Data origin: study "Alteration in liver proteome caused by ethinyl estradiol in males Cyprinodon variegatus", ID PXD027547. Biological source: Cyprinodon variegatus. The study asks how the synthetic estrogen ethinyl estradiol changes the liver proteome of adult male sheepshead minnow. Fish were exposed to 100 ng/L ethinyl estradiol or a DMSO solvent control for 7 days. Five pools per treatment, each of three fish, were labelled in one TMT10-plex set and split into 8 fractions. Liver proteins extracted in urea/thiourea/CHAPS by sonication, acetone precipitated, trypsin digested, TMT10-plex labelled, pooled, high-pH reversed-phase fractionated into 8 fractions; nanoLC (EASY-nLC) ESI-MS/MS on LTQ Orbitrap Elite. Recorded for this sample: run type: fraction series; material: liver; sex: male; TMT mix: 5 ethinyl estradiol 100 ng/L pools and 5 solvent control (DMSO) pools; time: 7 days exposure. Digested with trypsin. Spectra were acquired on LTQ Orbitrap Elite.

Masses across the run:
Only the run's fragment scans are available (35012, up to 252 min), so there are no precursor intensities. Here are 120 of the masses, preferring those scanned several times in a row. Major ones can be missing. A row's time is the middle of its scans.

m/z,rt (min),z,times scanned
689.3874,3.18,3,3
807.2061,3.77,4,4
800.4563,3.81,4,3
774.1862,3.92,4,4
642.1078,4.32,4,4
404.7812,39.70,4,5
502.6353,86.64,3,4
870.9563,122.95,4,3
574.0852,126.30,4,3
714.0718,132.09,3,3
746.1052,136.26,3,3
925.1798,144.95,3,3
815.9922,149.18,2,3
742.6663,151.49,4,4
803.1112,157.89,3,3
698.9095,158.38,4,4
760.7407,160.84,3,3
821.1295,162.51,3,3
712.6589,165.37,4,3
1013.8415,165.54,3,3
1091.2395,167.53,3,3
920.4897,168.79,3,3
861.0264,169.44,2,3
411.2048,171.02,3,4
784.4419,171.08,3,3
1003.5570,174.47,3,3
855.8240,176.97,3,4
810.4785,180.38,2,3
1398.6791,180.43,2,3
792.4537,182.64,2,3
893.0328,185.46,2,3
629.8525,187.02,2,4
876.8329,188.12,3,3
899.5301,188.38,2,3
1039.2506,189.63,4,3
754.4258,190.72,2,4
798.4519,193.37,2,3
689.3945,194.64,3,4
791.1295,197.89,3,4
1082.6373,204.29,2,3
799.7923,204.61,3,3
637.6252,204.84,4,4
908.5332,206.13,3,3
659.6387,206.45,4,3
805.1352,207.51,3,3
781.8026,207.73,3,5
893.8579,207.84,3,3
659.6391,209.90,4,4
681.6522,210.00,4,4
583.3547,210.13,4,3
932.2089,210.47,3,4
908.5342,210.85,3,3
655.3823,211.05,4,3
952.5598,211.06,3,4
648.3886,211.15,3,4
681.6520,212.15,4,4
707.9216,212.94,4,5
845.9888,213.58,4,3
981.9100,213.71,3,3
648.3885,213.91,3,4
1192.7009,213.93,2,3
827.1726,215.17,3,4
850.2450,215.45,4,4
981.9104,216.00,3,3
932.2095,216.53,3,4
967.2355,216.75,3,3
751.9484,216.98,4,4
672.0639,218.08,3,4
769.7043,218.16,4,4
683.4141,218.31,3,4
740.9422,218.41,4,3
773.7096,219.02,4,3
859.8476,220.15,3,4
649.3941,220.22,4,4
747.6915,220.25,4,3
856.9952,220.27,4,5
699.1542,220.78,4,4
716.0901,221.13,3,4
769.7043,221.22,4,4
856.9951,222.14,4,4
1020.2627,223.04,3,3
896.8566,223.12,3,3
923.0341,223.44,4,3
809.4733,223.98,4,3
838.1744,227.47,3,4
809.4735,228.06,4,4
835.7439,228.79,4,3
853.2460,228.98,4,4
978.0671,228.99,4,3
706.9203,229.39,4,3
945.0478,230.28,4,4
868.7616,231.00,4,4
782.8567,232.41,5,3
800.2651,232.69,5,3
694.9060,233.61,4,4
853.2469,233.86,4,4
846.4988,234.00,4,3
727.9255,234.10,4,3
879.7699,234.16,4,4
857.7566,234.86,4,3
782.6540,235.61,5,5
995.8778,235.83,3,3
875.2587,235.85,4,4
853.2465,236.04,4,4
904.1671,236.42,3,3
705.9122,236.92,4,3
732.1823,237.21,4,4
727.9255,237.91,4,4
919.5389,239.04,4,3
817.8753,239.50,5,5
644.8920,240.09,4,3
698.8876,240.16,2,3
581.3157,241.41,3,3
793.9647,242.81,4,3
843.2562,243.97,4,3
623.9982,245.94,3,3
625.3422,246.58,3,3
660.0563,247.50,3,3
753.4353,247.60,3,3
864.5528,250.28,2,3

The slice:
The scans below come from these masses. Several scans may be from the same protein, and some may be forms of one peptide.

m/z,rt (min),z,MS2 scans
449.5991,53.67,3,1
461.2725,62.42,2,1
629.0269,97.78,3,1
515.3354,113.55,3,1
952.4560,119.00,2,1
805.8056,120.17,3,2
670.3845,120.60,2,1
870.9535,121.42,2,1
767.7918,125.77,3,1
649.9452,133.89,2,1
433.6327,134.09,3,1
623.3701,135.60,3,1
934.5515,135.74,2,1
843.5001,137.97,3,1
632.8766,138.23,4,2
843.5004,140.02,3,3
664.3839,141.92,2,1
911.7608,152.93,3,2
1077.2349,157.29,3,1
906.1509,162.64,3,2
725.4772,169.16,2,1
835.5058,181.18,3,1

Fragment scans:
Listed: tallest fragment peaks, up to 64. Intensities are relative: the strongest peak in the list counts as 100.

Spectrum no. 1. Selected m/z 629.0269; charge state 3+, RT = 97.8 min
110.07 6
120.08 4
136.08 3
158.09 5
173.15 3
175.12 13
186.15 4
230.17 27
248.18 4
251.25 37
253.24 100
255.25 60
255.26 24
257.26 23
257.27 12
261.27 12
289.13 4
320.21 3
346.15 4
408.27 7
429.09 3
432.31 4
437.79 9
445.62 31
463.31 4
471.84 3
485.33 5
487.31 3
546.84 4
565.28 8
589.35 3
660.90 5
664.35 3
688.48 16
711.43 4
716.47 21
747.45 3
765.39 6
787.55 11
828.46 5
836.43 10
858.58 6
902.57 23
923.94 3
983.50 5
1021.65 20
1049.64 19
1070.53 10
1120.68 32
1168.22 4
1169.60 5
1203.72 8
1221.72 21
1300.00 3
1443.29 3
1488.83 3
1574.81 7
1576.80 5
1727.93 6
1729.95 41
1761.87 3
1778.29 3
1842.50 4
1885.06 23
Interpretation: [+229.1629]-K[+229.1629]EVSFATVTTGMR
How sure: very high, 99%
From: Aldehyde oxidase 6 (A0A3Q2DJQ9)
Interpreted peaks:
1120.68 → b6
230.17 → whole tag
902.57 → b4
1885.06 → p
716.47 → b2
1221.72 → b7
1021.65 → a5
1049.64 → b5
688.48 → a2
175.12 → y1
787.55 → a3
1070.53 → y10
836.43 → y8
1203.72 → b7-H2O
565.28 → y5
408.27 → b3++
765.39 → y7
1169.60 → y11
660.90 → b8++
983.50 → y9
158.09 → y1-NH3
346.15 → y3-NH3
120.08 → imm(F)
289.13 → y2-NH3
711.43 → b9++
664.35 → y6

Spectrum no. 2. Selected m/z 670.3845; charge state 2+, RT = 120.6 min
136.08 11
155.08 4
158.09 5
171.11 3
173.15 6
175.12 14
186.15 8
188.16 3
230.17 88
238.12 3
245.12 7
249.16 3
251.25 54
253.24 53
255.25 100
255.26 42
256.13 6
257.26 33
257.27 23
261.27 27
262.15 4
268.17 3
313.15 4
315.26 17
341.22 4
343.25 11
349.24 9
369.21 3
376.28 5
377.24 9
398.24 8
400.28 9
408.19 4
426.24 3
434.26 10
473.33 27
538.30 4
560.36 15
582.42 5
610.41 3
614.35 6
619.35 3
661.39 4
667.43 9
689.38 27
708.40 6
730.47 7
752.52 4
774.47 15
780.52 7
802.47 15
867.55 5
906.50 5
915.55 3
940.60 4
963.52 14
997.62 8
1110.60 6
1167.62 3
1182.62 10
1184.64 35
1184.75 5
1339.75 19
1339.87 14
Interpretation: [+229.1629]-FGPTGILYSR
How sure: very high, 99%
From: Aldehyde oxidase 6 (A0A3Q2DJQ9)
Interpreted peaks:
230.17 → whole tag
689.38 → b5
1339.75 → p
802.47 → b6
774.47 → a6
175.12 → y1
963.52 → y9
136.08 → imm(Y)
434.26 → b2
349.24 → a1
377.24 → b1
245.12 → y2-NH3
614.35 → b4-H2O
708.40 → y6
906.50 → y8
158.09 → y1-NH3
408.19 → y3-NH3
262.15 → y2
661.39 → a5
538.30 → y4
915.55 → b7

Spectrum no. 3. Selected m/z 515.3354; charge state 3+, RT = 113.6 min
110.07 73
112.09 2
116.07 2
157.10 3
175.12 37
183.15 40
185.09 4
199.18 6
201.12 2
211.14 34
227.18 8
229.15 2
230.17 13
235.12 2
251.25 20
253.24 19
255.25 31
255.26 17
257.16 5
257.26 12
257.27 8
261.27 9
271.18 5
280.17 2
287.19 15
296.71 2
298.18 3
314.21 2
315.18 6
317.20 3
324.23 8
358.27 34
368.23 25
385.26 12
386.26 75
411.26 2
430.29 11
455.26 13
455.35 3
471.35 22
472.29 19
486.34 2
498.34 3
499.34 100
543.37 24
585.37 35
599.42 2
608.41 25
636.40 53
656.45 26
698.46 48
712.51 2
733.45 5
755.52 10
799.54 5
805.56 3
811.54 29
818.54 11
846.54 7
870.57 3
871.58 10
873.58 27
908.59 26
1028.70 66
Interpretation: [+229.1629]-GVLHPLIISPIR
How sure: very high, 99%
From: Aldehyde oxidase 6 (A0A3Q2DJQ9)
Interpreted peaks:
499.34 → b3
386.26 → b2
110.07 → imm(H)
636.40 → b4
698.46 → y6
183.15 → internal-PL-CO
175.12 → y1
585.37 → y5
358.27 → a2
211.14 → internal-PL
811.54 → y7
908.59 → y8
608.41 → a4
368.23 → y3-NH3
471.35 → a3
472.29 → y4
287.19 → b1
230.17 → whole tag
455.26 → y4-NH3
385.26 → y3
818.54 → a6
324.23 → internal-PLI
227.18 → internal-LI
846.54 → b6
199.18 → internal-LI-CO
733.45 → b5
271.18 → y2-NH3
185.09 → internal-SP
298.18 → internal-ISP
157.10 → internal-SP-CO
314.21 → internal-IIS
112.09 → imm(R-NH3)
235.12 → internal-HP
280.17 → internal-ISP-H2O
201.12 → internal-IS
411.26 → internal-IISP
Likely also present: [+229.1629]-SLILVVR/2 at m/z 514.86, with b2 430.29, y4 486.34, b3 543.37, y5 599.42, b4 656.45, y6 712.51, b5 755.52

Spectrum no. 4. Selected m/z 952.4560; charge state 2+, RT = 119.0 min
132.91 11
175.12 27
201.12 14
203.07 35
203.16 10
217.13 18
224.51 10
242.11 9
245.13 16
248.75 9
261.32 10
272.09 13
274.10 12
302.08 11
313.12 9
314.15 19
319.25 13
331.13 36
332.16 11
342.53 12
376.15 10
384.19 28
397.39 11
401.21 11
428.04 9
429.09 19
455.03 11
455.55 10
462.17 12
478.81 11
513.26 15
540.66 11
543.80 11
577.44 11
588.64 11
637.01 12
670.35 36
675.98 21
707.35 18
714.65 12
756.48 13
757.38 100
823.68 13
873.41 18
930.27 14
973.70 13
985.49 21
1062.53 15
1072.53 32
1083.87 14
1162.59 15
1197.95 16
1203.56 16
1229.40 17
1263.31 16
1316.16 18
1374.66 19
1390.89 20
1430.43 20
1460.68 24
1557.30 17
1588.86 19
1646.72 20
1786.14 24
Interpretation: SDAGLSGPFSLDSPATPER
How sure: very high, 99%
From: Aldehyde oxidase 6 (A0A3Q2DJQ9)
Interpreted peaks:
757.38 → y7
331.13 → b4
670.35 → y6
203.07 → b2
1072.53 → y10
384.19 → y3-NH3
175.12 → y1
985.49 → y9
314.15 → internal-PFS-H2O
274.10 → b3
401.21 → y3
332.16 → internal-PFS
242.11 → internal-SGP
313.12 → b4-H2O

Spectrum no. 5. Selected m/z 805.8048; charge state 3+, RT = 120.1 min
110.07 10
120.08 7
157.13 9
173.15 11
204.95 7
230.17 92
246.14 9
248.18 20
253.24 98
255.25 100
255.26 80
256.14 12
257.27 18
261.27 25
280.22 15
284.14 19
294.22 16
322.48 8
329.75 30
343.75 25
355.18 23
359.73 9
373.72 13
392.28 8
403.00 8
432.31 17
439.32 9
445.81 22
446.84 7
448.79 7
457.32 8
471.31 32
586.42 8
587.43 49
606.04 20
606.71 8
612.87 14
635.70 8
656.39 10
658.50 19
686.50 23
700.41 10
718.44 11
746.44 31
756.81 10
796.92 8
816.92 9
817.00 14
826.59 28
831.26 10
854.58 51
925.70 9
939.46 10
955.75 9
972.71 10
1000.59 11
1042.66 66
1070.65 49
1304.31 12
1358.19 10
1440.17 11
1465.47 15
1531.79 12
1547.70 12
Interpretation: [+229.1629]-K[+229.1629]VPASEPGSFK[+229.1629]PWALN
How sure: very high, 99%
From: Aldehyde oxidase 6 (A0A3Q2DJQ9)
Interpreted peaks:
230.17 → whole tag
1042.66 → a6
854.58 → b4
587.43 → b1
1070.65 → b6
471.31 → b5++
746.44 → internal-PGSFK[+229.1629]
826.59 → a4
343.75 → b2++
355.18 → internal-PWA
686.50 → b2
658.50 → a2
294.22 → b1++
612.87 → b8++
656.39 → b9++
246.14 → y2
816.92 → y13++
392.28 → b3++
120.08 → imm(F)

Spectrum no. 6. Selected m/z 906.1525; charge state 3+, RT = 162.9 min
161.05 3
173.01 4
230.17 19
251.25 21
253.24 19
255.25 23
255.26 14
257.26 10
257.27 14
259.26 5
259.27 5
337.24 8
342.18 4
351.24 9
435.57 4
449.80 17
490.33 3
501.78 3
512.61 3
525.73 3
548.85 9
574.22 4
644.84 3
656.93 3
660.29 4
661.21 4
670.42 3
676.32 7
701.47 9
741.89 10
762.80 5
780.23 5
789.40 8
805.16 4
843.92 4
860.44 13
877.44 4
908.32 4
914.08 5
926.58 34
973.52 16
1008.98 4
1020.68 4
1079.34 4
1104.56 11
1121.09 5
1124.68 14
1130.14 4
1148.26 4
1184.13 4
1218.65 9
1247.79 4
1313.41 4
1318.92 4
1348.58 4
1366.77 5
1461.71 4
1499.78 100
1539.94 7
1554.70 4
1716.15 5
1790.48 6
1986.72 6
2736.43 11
Interpretation: [+229.1629]-NK[+229.1629]PQPTMEDIMLALGGNLC[+57.0215]R
How sure: very high, 99%
From: Aldehyde oxidase 6 (A0A3Q2DJQ9)
Interpreted peaks:
1499.78 → b9
926.58 → b4
230.17 → whole tag
973.52 → y9
1124.68 → b6
860.44 → y8
1104.56 → y10
741.89 → b9-NH3++
701.47 → b2
351.24 → b2++
789.40 → y7
676.32 → y6
1461.71 → y13
342.18 → internal-LGGN

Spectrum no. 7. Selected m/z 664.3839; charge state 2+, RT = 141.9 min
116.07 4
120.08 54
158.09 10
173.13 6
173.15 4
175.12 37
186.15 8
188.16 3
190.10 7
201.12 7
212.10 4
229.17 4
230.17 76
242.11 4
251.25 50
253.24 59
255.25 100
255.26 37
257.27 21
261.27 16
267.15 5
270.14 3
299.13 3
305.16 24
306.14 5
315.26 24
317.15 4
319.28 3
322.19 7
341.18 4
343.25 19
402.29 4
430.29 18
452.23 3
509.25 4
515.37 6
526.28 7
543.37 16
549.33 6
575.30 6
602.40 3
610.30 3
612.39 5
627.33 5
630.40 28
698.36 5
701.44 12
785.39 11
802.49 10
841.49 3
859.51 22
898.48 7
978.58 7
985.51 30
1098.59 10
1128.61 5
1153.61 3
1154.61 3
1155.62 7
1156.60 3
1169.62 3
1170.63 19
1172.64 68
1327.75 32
Interpretation: [+229.1629]-ISLSATGFFR
How sure: very high, 99%
From: Aldehyde oxidase 6 (A0A3Q2DJQ9)
Interpreted peaks:
230.17 → whole tag
120.08 → imm(F)
175.12 → y1
1327.75 → p
985.51 → y9
630.40 → b4
305.16 → y2-NH3
315.26 → a1
859.51 → b7
343.25 → b1
430.29 → b2
543.37 → b3
701.44 → b5
785.39 → y7
158.09 → y1-NH3
802.49 → b6
898.48 → y8
322.19 → y2
526.28 → y4
515.37 → a3
612.39 → b4-H2O
627.33 → y5
306.14 → internal-TGF
698.36 → y6
509.25 → y4-NH3
402.29 → a2
317.15 → internal-SATG
841.49 → b7-H2O
452.23 → y3-NH3
602.40 → a4
610.30 → y5-NH3

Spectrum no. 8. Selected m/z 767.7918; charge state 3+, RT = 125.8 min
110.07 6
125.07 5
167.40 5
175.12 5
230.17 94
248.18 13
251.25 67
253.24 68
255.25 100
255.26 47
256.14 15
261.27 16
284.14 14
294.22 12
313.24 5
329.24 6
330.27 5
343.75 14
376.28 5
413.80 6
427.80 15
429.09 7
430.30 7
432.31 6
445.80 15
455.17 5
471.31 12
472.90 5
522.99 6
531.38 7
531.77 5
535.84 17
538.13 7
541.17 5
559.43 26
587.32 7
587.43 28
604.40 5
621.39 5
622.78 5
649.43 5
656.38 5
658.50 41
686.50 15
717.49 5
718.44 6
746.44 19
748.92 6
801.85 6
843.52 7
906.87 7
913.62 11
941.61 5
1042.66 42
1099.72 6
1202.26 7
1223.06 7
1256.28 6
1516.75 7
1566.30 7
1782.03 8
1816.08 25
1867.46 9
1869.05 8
Relative to scan 5, the neutral mass is about 114.04 Da lighter. Recurring here: scan 5's b1, b1++, b2, b2++, b5++ and b9++.
Interpretation: [+229.1629]-K[+229.1629]VPASEPGSFK[+229.1629]PWAL
How sure: very high, 99%
From: Aldehyde oxidase 6 (A0A3Q2DJQ9)
Interpreted peaks:
230.17 → whole tag
658.50 → a2
587.43 → b1
559.43 → a1
1816.08 → b11
746.44 → internal-PGSFK[+229.1629]
535.84 → b6++
686.50 → b2
427.80 → b4++
343.75 → b2++
294.22 → b1++
471.31 → b5++
913.62 → a5
843.52 → y5
941.61 → b5
656.38 → b9++

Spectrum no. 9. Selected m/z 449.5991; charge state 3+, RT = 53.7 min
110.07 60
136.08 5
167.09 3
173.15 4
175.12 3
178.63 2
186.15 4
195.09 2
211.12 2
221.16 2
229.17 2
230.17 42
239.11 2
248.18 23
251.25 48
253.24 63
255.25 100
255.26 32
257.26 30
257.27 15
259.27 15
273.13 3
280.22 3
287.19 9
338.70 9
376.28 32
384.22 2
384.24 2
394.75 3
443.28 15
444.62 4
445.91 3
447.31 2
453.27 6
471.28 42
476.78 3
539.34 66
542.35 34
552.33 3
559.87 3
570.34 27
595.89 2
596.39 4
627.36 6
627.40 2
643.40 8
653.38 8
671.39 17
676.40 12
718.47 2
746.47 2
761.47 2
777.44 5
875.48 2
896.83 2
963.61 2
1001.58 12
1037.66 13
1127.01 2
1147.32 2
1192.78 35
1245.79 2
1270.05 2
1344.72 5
Interpretation: [+229.1629]-GPSVTHYK[+229.1629]
How sure: very high, 99%
From: Aldehyde oxidase 6 (A0A3Q2DJQ9)
Interpreted peaks:
539.34 → y2
110.07 → imm(H)
230.17 → whole tag
471.28 → b3
542.35 → a4
376.28 → y1
570.34 → b4
671.39 → b5
443.28 → a3
676.40 → y3
287.19 → b1
338.70 → y3++
653.38 → b5-H2O
643.40 → a5
453.27 → b3-H2O
777.44 → y4
136.08 → imm(Y)
552.33 → b4-H2O
384.24 → b2

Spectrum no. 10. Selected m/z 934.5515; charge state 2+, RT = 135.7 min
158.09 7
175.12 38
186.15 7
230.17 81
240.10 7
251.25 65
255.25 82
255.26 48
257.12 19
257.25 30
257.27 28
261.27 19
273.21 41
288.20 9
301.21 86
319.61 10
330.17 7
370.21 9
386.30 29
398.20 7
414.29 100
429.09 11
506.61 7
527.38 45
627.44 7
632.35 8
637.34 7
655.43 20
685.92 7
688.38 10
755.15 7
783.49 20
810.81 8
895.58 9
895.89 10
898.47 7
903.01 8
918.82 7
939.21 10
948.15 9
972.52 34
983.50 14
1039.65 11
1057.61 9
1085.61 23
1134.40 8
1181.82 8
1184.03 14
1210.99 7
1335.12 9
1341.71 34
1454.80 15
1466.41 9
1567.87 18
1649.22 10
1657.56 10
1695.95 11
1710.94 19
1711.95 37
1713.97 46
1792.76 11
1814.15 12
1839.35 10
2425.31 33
Interpretation: [+229.1629]-ALIQQLGNLGSQQIR
How sure: very high, 99%
From: Aldehyde oxidase 6 (A0A3Q2DJQ9)
Interpreted peaks:
414.29 → b2
301.21 → b1
230.17 → whole tag
527.38 → b3
273.21 → a1
175.12 → y1
1341.71 → y12
972.52 → y9
386.30 → a2
1085.61 → y10
655.43 → b4
783.49 → b5
1567.87 → y14
1454.80 → y13
688.38 → y6
288.20 → y2
370.21 → internal-IQQ
898.47 → y8-NH3
627.44 → a4
158.09 → y1-NH3

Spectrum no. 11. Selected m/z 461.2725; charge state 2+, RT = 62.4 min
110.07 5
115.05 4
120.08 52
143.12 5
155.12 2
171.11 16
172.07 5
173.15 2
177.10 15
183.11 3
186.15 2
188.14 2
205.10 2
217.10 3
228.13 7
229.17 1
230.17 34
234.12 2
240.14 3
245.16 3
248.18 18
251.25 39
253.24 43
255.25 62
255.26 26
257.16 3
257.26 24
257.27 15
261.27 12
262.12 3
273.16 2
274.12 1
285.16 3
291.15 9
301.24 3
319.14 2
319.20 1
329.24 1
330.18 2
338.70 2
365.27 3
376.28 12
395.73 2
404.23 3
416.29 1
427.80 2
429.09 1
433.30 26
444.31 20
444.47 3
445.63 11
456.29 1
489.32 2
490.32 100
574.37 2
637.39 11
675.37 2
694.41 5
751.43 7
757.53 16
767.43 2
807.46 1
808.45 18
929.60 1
Interpretation: LGGGFGGK[+229.1629]
How sure: very high, 99%
From: Aldehyde oxidase 6 (A0A3Q2DJQ9)
Interpreted peaks:
490.32 → y3
120.08 → imm(F)
230.17 → whole tag
433.30 → y2
808.45 → y7
171.11 → b2
376.28 → y1
637.39 → y4
228.13 → b3
751.43 → y6
172.07 → internal-GGG
143.12 → a2
694.41 → y5
285.16 → b4
262.12 → internal-GGF
257.16 → a4
319.14 → internal-GGGF
319.20 → y4++

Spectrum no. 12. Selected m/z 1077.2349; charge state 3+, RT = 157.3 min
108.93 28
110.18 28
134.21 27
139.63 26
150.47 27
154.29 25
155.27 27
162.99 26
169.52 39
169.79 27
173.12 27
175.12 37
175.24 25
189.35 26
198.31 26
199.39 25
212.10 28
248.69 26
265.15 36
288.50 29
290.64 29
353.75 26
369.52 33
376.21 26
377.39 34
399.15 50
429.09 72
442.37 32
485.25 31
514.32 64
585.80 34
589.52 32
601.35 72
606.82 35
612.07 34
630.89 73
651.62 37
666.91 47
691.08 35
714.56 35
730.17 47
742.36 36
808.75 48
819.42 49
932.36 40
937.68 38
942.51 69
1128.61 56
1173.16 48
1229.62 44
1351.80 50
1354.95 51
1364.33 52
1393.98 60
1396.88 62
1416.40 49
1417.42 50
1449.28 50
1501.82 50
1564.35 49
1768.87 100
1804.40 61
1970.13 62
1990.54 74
Interpretation: [+229.1629]-NVASLGGNVVSAYPNSDLNPVLAAGSC[+57.0215]VVR
How sure: low, 60%
Also possible: another sequence or form (low, 40%)
From: Aldehyde oxidase 6 (A0A3Q2DJQ9), if the peptide is right
Interpreted peaks:
1768.87 → y17
601.35 → b4
942.51 → b8
514.32 → b3
1128.61 → y11
819.42 → y8
175.12 → y1

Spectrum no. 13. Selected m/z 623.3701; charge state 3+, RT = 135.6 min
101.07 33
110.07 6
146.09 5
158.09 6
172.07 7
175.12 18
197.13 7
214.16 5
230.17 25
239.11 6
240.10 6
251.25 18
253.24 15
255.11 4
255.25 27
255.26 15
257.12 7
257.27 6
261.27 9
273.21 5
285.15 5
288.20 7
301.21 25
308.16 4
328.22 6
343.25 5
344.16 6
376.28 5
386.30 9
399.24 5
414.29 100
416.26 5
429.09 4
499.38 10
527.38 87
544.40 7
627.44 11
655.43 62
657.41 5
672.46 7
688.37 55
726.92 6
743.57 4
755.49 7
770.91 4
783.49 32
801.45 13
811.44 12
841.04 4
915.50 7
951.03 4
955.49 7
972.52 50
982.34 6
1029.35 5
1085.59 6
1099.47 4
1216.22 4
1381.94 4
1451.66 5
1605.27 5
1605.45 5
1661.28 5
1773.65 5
Same neutral mass as scan 10, in a different charge state and at about the same time. Shared peaks include that scan's b2, b3, b4, b5, y1, y2, y6 and y9.
Interpretation: [+229.1629]-ALIQQLGNLGSQQIR
How sure: very high, 99%
From: Aldehyde oxidase 6 (A0A3Q2DJQ9)
Interpreted peaks:
414.29 → b2
527.38 → b3
655.43 → b4
688.37 → y6
972.52 → y9
101.07 → imm(Q)
783.49 → b5
230.17 → whole tag
301.21 → b1
175.12 → y1
801.45 → y7
627.44 → a4
499.38 → a3
386.30 → a2
257.12 → internal-QQ
915.50 → y8
955.49 → y9-NH3
755.49 → a5
172.07 → internal-GN
288.20 → y2
158.09 → y1-NH3
344.16 → internal-SQQ
273.21 → a1
416.26 → y3
285.15 → internal-LGN
399.24 → y3-NH3

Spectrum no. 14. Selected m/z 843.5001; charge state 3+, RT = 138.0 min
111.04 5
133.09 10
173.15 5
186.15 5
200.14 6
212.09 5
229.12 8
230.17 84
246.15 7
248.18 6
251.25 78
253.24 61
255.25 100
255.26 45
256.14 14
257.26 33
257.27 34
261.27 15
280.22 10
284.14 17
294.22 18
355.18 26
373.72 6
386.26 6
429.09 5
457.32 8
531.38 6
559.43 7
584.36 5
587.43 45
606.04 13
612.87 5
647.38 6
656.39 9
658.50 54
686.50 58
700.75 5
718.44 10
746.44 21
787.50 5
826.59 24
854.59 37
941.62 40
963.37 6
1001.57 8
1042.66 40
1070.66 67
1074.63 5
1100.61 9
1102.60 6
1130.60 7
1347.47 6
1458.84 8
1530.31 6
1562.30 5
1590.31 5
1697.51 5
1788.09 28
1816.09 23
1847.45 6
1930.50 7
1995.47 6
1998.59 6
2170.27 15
Compared with scan 5, this peptide measures about 113.09 Da heavier. The peaks in common include scan 5's b1, b1++, b2, b4, b6, b8++ and b9++.
Interpretation: [+229.1629]-K[+229.1629]VPASEPGSFK[+229.1629]PWALNI
How sure: very high, 99%
From: Aldehyde oxidase 6 (A0A3Q2DJQ9)
Interpreted peaks:
230.17 → whole tag
1070.66 → b6
686.50 → b2
658.50 → a2
587.43 → b1
1042.66 → a6
941.62 → b5
854.59 → b4
355.18 → internal-PWA
826.59 → a4
1816.09 → b11
746.44 → internal-PGSFK[+229.1629]
294.22 → b1++
2170.27 → b14
656.39 → b9++
1458.84 → b10
229.12 → y2-NH3
559.43 → a1
246.15 → y2
647.38 → b9-H2O++
584.36 → b7++
612.87 → b8++

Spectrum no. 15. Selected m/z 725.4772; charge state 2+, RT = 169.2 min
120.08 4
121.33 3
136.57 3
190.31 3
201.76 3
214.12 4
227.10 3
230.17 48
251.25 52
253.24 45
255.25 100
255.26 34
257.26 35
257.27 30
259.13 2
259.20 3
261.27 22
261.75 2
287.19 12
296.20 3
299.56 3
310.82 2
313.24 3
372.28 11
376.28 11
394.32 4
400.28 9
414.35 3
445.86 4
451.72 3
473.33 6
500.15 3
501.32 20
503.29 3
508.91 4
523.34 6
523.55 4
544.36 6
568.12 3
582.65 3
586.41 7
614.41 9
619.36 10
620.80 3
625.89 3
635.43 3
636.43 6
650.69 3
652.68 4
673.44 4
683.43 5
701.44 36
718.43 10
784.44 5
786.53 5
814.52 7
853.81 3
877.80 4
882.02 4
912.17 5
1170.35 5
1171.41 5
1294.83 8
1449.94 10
Interpretation: [+229.1629]-GLTLSLLFK[+229.1629]
How sure: very high, 99%
From: Aldehyde oxidase 6 (A0A3Q2DJQ9)
Interpreted peaks:
230.17 → whole tag
701.44 → b5
501.32 → b3
287.19 → b1
372.28 → a2
376.28 → y1
1449.94 → p
614.41 → b4
400.28 → b2
814.52 → b6
636.43 → y3
523.34 → y2
473.33 → a3
786.53 → a6
683.43 → b5-H2O
120.08 → imm(F)
673.44 → a5
259.20 → a1

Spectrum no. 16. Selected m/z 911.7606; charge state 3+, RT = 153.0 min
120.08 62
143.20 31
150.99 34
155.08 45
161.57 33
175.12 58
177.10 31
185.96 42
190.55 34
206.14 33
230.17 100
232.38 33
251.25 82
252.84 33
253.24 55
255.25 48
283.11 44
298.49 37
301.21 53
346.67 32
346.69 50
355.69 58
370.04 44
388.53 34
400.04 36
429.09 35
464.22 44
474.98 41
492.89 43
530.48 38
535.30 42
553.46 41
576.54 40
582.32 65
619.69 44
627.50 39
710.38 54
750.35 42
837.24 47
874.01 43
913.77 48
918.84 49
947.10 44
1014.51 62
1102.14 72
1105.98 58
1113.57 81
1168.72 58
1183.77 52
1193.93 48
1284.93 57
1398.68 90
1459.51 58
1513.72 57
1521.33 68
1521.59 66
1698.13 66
Interpretation: [+229.1629]-AHGSQC[+57.0215]GFC[+57.0215]TPGMVMSMYTLLR
How sure: high, 90%
From: Aldehyde oxidase 6 (A0A3Q2DJQ9)
Interpreted peaks:
230.17 → whole tag
1398.68 → y12
1113.57 → y9
582.32 → b4
1014.51 → y8
120.08 → imm(F)
175.12 → y1
355.69 → b5++
710.38 → b5
301.21 → b1
346.69 → b5-H2O++
464.22 → b7++

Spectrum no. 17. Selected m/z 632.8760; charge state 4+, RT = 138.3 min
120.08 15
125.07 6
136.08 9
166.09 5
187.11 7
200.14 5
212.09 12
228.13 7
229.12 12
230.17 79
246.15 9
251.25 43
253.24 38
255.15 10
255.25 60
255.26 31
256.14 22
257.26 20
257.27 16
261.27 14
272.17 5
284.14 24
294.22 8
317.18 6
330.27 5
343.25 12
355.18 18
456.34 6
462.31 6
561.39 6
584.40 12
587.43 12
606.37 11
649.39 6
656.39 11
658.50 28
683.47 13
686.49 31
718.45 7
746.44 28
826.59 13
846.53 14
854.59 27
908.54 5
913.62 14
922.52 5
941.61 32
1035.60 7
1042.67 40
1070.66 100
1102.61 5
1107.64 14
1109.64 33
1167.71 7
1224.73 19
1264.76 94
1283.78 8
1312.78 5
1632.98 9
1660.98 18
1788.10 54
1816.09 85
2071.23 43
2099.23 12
Same neutral mass as scan 14, at another charge and at about the same time. The peaks in common include scan 14's b1, b1++, b2, b4, b6, b9++, b11 and y2.
Interpretation: [+229.1629]-K[+229.1629]VPASEPGSFK[+229.1629]PWALNI
How sure: very high, 99%
From: Aldehyde oxidase 6 (A0A3Q2DJQ9)
Interpreted peaks:
1070.66 → b6
1816.09 → b11
230.17 → whole tag
1788.10 → a11
2071.23 → a13
1042.67 → a6
686.49 → b2
746.44 → internal-PGSFK[+229.1629]
658.50 → a2
854.59 → b4
1224.73 → b8
355.18 → internal-PWA
120.08 → imm(F)
826.59 → a4
2099.23 → b13
229.12 → y2-NH3
587.43 → b1
656.39 → b9++
246.15 → y2
294.22 → b1++
1167.71 → b7
228.13 → y2-H2O
462.31 → b5-H2O++
649.39 → internal-GSFK[+229.1629]
908.54 → b11++

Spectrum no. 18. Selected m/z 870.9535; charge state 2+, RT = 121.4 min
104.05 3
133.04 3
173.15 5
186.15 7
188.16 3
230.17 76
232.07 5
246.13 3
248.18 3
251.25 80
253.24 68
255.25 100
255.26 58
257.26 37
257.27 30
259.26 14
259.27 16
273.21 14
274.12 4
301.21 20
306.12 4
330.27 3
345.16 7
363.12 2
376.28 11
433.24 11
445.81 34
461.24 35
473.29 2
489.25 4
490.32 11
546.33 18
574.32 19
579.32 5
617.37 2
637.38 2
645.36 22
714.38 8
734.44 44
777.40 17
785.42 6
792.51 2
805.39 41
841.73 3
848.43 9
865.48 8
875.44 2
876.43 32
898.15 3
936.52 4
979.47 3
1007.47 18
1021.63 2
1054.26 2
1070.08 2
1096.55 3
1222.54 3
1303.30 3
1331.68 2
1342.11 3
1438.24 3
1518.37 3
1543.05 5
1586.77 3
Interpretation: [+229.1629]-AC[+57.0215]LAC[+57.0215]AMPFNK[+229.1629]
How sure: very high, 99%
From: Aldehyde oxidase 6 (A0A3Q2DJQ9)
Interpreted peaks:
230.17 → whole tag
734.44 → y4
805.39 → b5
461.24 → b2
876.43 → b6
645.36 → b4
301.21 → b1
574.32 → b3
1007.47 → b7
546.33 → a3
777.40 → a5
273.21 → a1
376.28 → y1
433.24 → y5++
490.32 → y2
848.43 → a6
865.48 → y5
345.16 → internal-C[+57.0215]LA
936.52 → y6
979.47 → a7
133.04 → imm(C(cam))
1096.55 → y7
104.05 → imm(M)
363.12 → internal-C[+57.0215]AM
637.38 → y3
617.37 → a4
473.29 → y2-NH3

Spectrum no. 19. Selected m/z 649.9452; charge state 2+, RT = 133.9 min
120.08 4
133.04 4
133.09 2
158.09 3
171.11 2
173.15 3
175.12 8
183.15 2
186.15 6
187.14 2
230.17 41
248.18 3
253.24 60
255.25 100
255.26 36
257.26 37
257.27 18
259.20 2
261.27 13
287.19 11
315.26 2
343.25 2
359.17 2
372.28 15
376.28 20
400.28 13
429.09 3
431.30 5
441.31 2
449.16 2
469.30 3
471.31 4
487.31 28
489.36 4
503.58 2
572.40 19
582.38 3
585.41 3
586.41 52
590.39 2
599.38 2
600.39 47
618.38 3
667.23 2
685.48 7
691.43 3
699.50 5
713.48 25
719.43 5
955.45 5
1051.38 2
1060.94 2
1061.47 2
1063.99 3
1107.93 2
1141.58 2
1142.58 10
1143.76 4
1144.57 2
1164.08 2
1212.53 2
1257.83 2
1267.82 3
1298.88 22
Interpretation: [+229.1629]-GISLIPIK[+229.1629]
How sure: very high, 99%
From: Aldehyde oxidase 6 (A0A3Q2DJQ9)
Interpreted peaks:
586.41 → y3
600.39 → b4
230.17 → whole tag
487.31 → b3
713.48 → b5
1298.88 → p
376.28 → y1
572.40 → a4
372.28 → a2
400.28 → b2
287.19 → b1
685.48 → a5
699.50 → y4
489.36 → y2
582.38 → b4-H2O
469.30 → b3-H2O
259.20 → a1

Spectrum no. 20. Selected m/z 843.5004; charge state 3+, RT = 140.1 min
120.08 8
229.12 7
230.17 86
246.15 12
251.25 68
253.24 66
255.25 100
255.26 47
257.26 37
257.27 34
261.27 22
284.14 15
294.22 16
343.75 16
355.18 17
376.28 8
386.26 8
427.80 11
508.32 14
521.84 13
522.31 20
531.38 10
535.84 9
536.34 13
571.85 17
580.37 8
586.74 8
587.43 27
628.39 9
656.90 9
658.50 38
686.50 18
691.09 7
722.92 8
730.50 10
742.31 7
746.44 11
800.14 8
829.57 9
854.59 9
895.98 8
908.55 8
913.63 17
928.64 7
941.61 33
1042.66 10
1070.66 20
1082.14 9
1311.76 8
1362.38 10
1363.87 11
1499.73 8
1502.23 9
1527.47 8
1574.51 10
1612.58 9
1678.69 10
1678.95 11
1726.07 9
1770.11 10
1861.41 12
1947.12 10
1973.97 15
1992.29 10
Same precursor as scan 14, but 2 min later. Shared peaks include scan 14's b1, b1++, b2, b4, b5, b6 and y2.
Interpretation: [+229.1629]-K[+229.1629]VPASEPGSFK[+229.1629]PWALNI
How sure: very high, 99%
From: Aldehyde oxidase 6 (A0A3Q2DJQ9)
Interpreted peaks:
230.17 → whole tag
658.50 → a2
941.61 → b5
587.43 → b1
1070.66 → b6
686.50 → b2
913.63 → a5
355.18 → internal-PWA
343.75 → b2++
294.22 → b1++
246.15 → y2
427.80 → b4++
746.44 → internal-PGSFK[+229.1629]
535.84 → b6++
854.59 → b4
1311.76 → b9
908.55 → b11++
120.08 → imm(F)
229.12 → y2-NH3

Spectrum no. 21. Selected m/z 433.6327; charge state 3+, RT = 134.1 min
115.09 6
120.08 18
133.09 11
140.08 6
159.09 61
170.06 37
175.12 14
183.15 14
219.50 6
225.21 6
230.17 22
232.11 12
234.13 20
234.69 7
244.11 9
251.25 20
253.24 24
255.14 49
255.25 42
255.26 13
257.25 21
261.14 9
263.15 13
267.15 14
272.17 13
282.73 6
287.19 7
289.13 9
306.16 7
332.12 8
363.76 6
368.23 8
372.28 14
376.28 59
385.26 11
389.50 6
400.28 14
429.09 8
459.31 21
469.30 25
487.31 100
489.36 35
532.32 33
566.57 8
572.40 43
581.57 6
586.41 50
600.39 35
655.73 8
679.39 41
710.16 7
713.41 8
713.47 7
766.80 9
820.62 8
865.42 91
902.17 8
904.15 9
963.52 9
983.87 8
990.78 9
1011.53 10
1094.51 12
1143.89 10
The same neutral mass as scan 19, at another charge and at about the same time. Recurring here: that scan's b1, b2, b3, b4, b5, y1, y2 and y3.
Interpretation: [+229.1629]-GISLIPIK[+229.1629]
How sure: very high, 99%
From: Aldehyde oxidase 6 (A0A3Q2DJQ9)
Interpreted peaks:
487.31 → b3
376.28 → y1
586.41 → y3
572.40 → a4
489.36 → y2
600.39 → b4
469.30 → b3-H2O
230.17 → whole tag
459.31 → a3
372.28 → a2
400.28 → b2
713.47 → b5
287.19 → b1

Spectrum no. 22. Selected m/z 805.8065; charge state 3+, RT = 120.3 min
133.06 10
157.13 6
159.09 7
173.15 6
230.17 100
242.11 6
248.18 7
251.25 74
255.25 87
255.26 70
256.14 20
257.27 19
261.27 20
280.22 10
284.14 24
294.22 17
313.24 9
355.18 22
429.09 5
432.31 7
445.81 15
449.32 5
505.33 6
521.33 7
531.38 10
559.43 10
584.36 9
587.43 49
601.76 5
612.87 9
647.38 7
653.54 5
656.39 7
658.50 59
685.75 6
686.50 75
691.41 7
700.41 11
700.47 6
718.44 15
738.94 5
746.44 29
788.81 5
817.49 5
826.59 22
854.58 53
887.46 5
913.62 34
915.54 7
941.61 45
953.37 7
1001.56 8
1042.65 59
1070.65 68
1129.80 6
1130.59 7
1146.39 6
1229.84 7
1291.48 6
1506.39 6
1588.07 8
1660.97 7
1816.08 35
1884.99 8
The same precursor as scan 5 and at about the same time. The peaks in common include that scan's b1, b1++, b2, b4, b6, b8++ and b9++.
Interpretation: [+229.1629]-K[+229.1629]VPASEPGSFK[+229.1629]PWALN
How sure: very high, 99%
From: Aldehyde oxidase 6 (A0A3Q2DJQ9)
Interpreted peaks:
230.17 → whole tag
686.50 → b2
1070.65 → b6
658.50 → a2
854.58 → b4
587.43 → b1
941.61 → b5
1816.08 → b11
913.62 → a5
746.44 → internal-PGSFK[+229.1629]
355.18 → internal-PWA
826.59 → a4
294.22 → b1++
559.43 → a1
133.06 → y1
612.87 → b8++
584.36 → b7++
656.39 → b9++
647.38 → b9-H2O++
159.09 → imm(W)
242.11 → internal-PGS

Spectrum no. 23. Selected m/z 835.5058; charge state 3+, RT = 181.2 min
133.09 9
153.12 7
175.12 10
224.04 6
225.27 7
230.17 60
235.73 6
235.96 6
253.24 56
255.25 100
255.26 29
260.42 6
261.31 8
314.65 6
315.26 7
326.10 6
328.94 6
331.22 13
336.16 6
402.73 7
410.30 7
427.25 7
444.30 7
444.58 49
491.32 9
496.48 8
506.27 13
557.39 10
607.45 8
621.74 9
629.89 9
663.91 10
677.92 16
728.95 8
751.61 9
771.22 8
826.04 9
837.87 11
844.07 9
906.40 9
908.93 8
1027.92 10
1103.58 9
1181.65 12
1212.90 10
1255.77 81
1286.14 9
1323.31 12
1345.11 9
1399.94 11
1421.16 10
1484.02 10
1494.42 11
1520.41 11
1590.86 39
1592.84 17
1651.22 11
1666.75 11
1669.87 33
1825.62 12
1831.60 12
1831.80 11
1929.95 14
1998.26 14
Interpretation: [+229.1629]-TILK[+229.1629]PEDVVVSVFIPFSR
How sure: moderate, 80%
Also possible: another sequence or form (very low, 20%)
From: Aldehyde oxidase 6 (A0A3Q2DJQ9), if the peptide is right
Interpreted peaks:
1255.77 → b7
230.17 → whole tag
1590.86 → y14
677.92 → b8++
506.27 → y4
331.22 → b1
557.39 → b3
175.12 → y1
444.30 → b2

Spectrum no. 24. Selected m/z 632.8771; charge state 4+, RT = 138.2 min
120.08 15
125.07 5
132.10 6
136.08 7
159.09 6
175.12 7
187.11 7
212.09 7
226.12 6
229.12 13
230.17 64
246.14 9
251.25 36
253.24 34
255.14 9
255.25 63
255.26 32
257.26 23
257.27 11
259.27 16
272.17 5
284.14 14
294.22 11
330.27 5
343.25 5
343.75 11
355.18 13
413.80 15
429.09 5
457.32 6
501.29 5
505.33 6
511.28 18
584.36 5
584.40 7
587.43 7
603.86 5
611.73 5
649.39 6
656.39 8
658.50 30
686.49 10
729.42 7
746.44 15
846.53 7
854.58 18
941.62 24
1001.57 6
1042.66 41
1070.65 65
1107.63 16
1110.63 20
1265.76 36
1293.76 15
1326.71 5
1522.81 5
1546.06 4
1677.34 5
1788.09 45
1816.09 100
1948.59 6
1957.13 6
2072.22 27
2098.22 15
Same neutral mass as scan 20, in a different charge state, but 2 min earlier. The peaks in common include that scan's b1, b1++, b2, b2++, b4, b5, b6 and y2.
Interpretation: [+229.1629]-K[+229.1629]VPASEPGSFK[+229.1629]PWALNI
How sure: very high, 99%
From: Aldehyde oxidase 6 (A0A3Q2DJQ9)
Interpreted peaks:
1816.09 → b11
1070.65 → b6
230.17 → whole tag
1788.09 → a11
1042.66 → a6
658.50 → a2
941.62 → b5
854.58 → b4
120.08 → imm(F)
1293.76 → b9-H2O
746.44 → internal-PGSFK[+229.1629]
229.12 → y2-NH3
355.18 → internal-PWA
343.75 → b2++
294.22 → b1++
686.49 → b2
246.14 → y2
656.39 → b9++
587.43 → b1
159.09 → imm(W)
132.10 → y1
649.39 → internal-GSFK[+229.1629]
603.86 → b8-H2O++
584.36 → b7++

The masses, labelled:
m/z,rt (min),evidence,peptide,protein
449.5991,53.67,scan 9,[+229.1629]-GPSVTHYK[+229.1629],Aldehyde oxidase 6 (A0A3Q2DJQ9)
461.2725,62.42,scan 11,LGGGFGGK[+229.1629],Aldehyde oxidase 6 (A0A3Q2DJQ9)
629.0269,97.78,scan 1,[+229.1629]-K[+229.1629]EVSFATVTTGMR,Aldehyde oxidase 6 (A0A3Q2DJQ9)
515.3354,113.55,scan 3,[+229.1629]-GVLHPLIISPIR,Aldehyde oxidase 6 (A0A3Q2DJQ9)
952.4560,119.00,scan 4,SDAGLSGPFSLDSPATPER,Aldehyde oxidase 6 (A0A3Q2DJQ9)
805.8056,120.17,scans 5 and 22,[+229.1629]-K[+229.1629]VPASEPGSFK[+229.1629]PWALN,Aldehyde oxidase 6 (A0A3Q2DJQ9)
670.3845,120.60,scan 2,[+229.1629]-FGPTGILYSR,Aldehyde oxidase 6 (A0A3Q2DJQ9)
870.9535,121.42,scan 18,[+229.1629]-AC[+57.0215]LAC[+57.0215]AMPFNK[+229.1629],Aldehyde oxidase 6 (A0A3Q2DJQ9)
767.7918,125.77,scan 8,[+229.1629]-K[+229.1629]VPASEPGSFK[+229.1629]PWAL,Aldehyde oxidase 6 (A0A3Q2DJQ9)
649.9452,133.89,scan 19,[+229.1629]-GISLIPIK[+229.1629],Aldehyde oxidase 6 (A0A3Q2DJQ9)
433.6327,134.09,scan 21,[+229.1629]-GISLIPIK[+229.1629],Aldehyde oxidase 6 (A0A3Q2DJQ9)
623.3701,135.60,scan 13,[+229.1629]-ALIQQLGNLGSQQIR,Aldehyde oxidase 6 (A0A3Q2DJQ9)
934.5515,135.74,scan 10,[+229.1629]-ALIQQLGNLGSQQIR,Aldehyde oxidase 6 (A0A3Q2DJQ9)
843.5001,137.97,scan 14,[+229.1629]-K[+229.1629]VPASEPGSFK[+229.1629]PWALNI,Aldehyde oxidase 6 (A0A3Q2DJQ9)
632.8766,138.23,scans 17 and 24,[+229.1629]-K[+229.1629]VPASEPGSFK[+229.1629]PWALNI,Aldehyde oxidase 6 (A0A3Q2DJQ9)
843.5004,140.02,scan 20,[+229.1629]-K[+229.1629]VPASEPGSFK[+229.1629]PWALNI,Aldehyde oxidase 6 (A0A3Q2DJQ9)
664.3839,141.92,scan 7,[+229.1629]-ISLSATGFFR,Aldehyde oxidase 6 (A0A3Q2DJQ9)
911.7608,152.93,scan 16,[+229.1629]-AHGSQC[+57.0215]GFC[+57.0215]TPGMVMSMYTLLR,Aldehyde oxidase 6 (A0A3Q2DJQ9)
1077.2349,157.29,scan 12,[+229.1629]-NVASLGGNVVSAYPNSDLNPVLAAGSC[+57.0215]VVR (uncertain),"Aldehyde oxidase 6 (A0A3Q2DJQ9), if the peptide is right"
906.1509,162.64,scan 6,[+229.1629]-NK[+229.1629]PQPTMEDIMLALGGNLC[+57.0215]R,Aldehyde oxidase 6 (A0A3Q2DJQ9)
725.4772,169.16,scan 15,[+229.1629]-GLTLSLLFK[+229.1629],Aldehyde oxidase 6 (A0A3Q2DJQ9)
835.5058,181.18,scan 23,[+229.1629]-TILK[+229.1629]PEDVVVSVFIPFSR (uncertain),"Aldehyde oxidase 6 (A0A3Q2DJQ9), if the peptide is right"

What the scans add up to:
- Scans 1, 2, 3, 4, 5, 6, 7, 8, 9, 10, 11, 13, 14, 15, 16, 17, 18, 19, 20, 21, 22 and 24: 16 peptides of Aldehyde oxidase 6 (A0A3Q2DJQ9). These scans cover residues 112-153, 278-289, 335-349, 433-445, 516-524, 797-804, 952-959, 1000-1007, 1128-1137, 1216-1225 and 1286-1332 of its 1332 residues. Scans 12 and 23 may belong here too.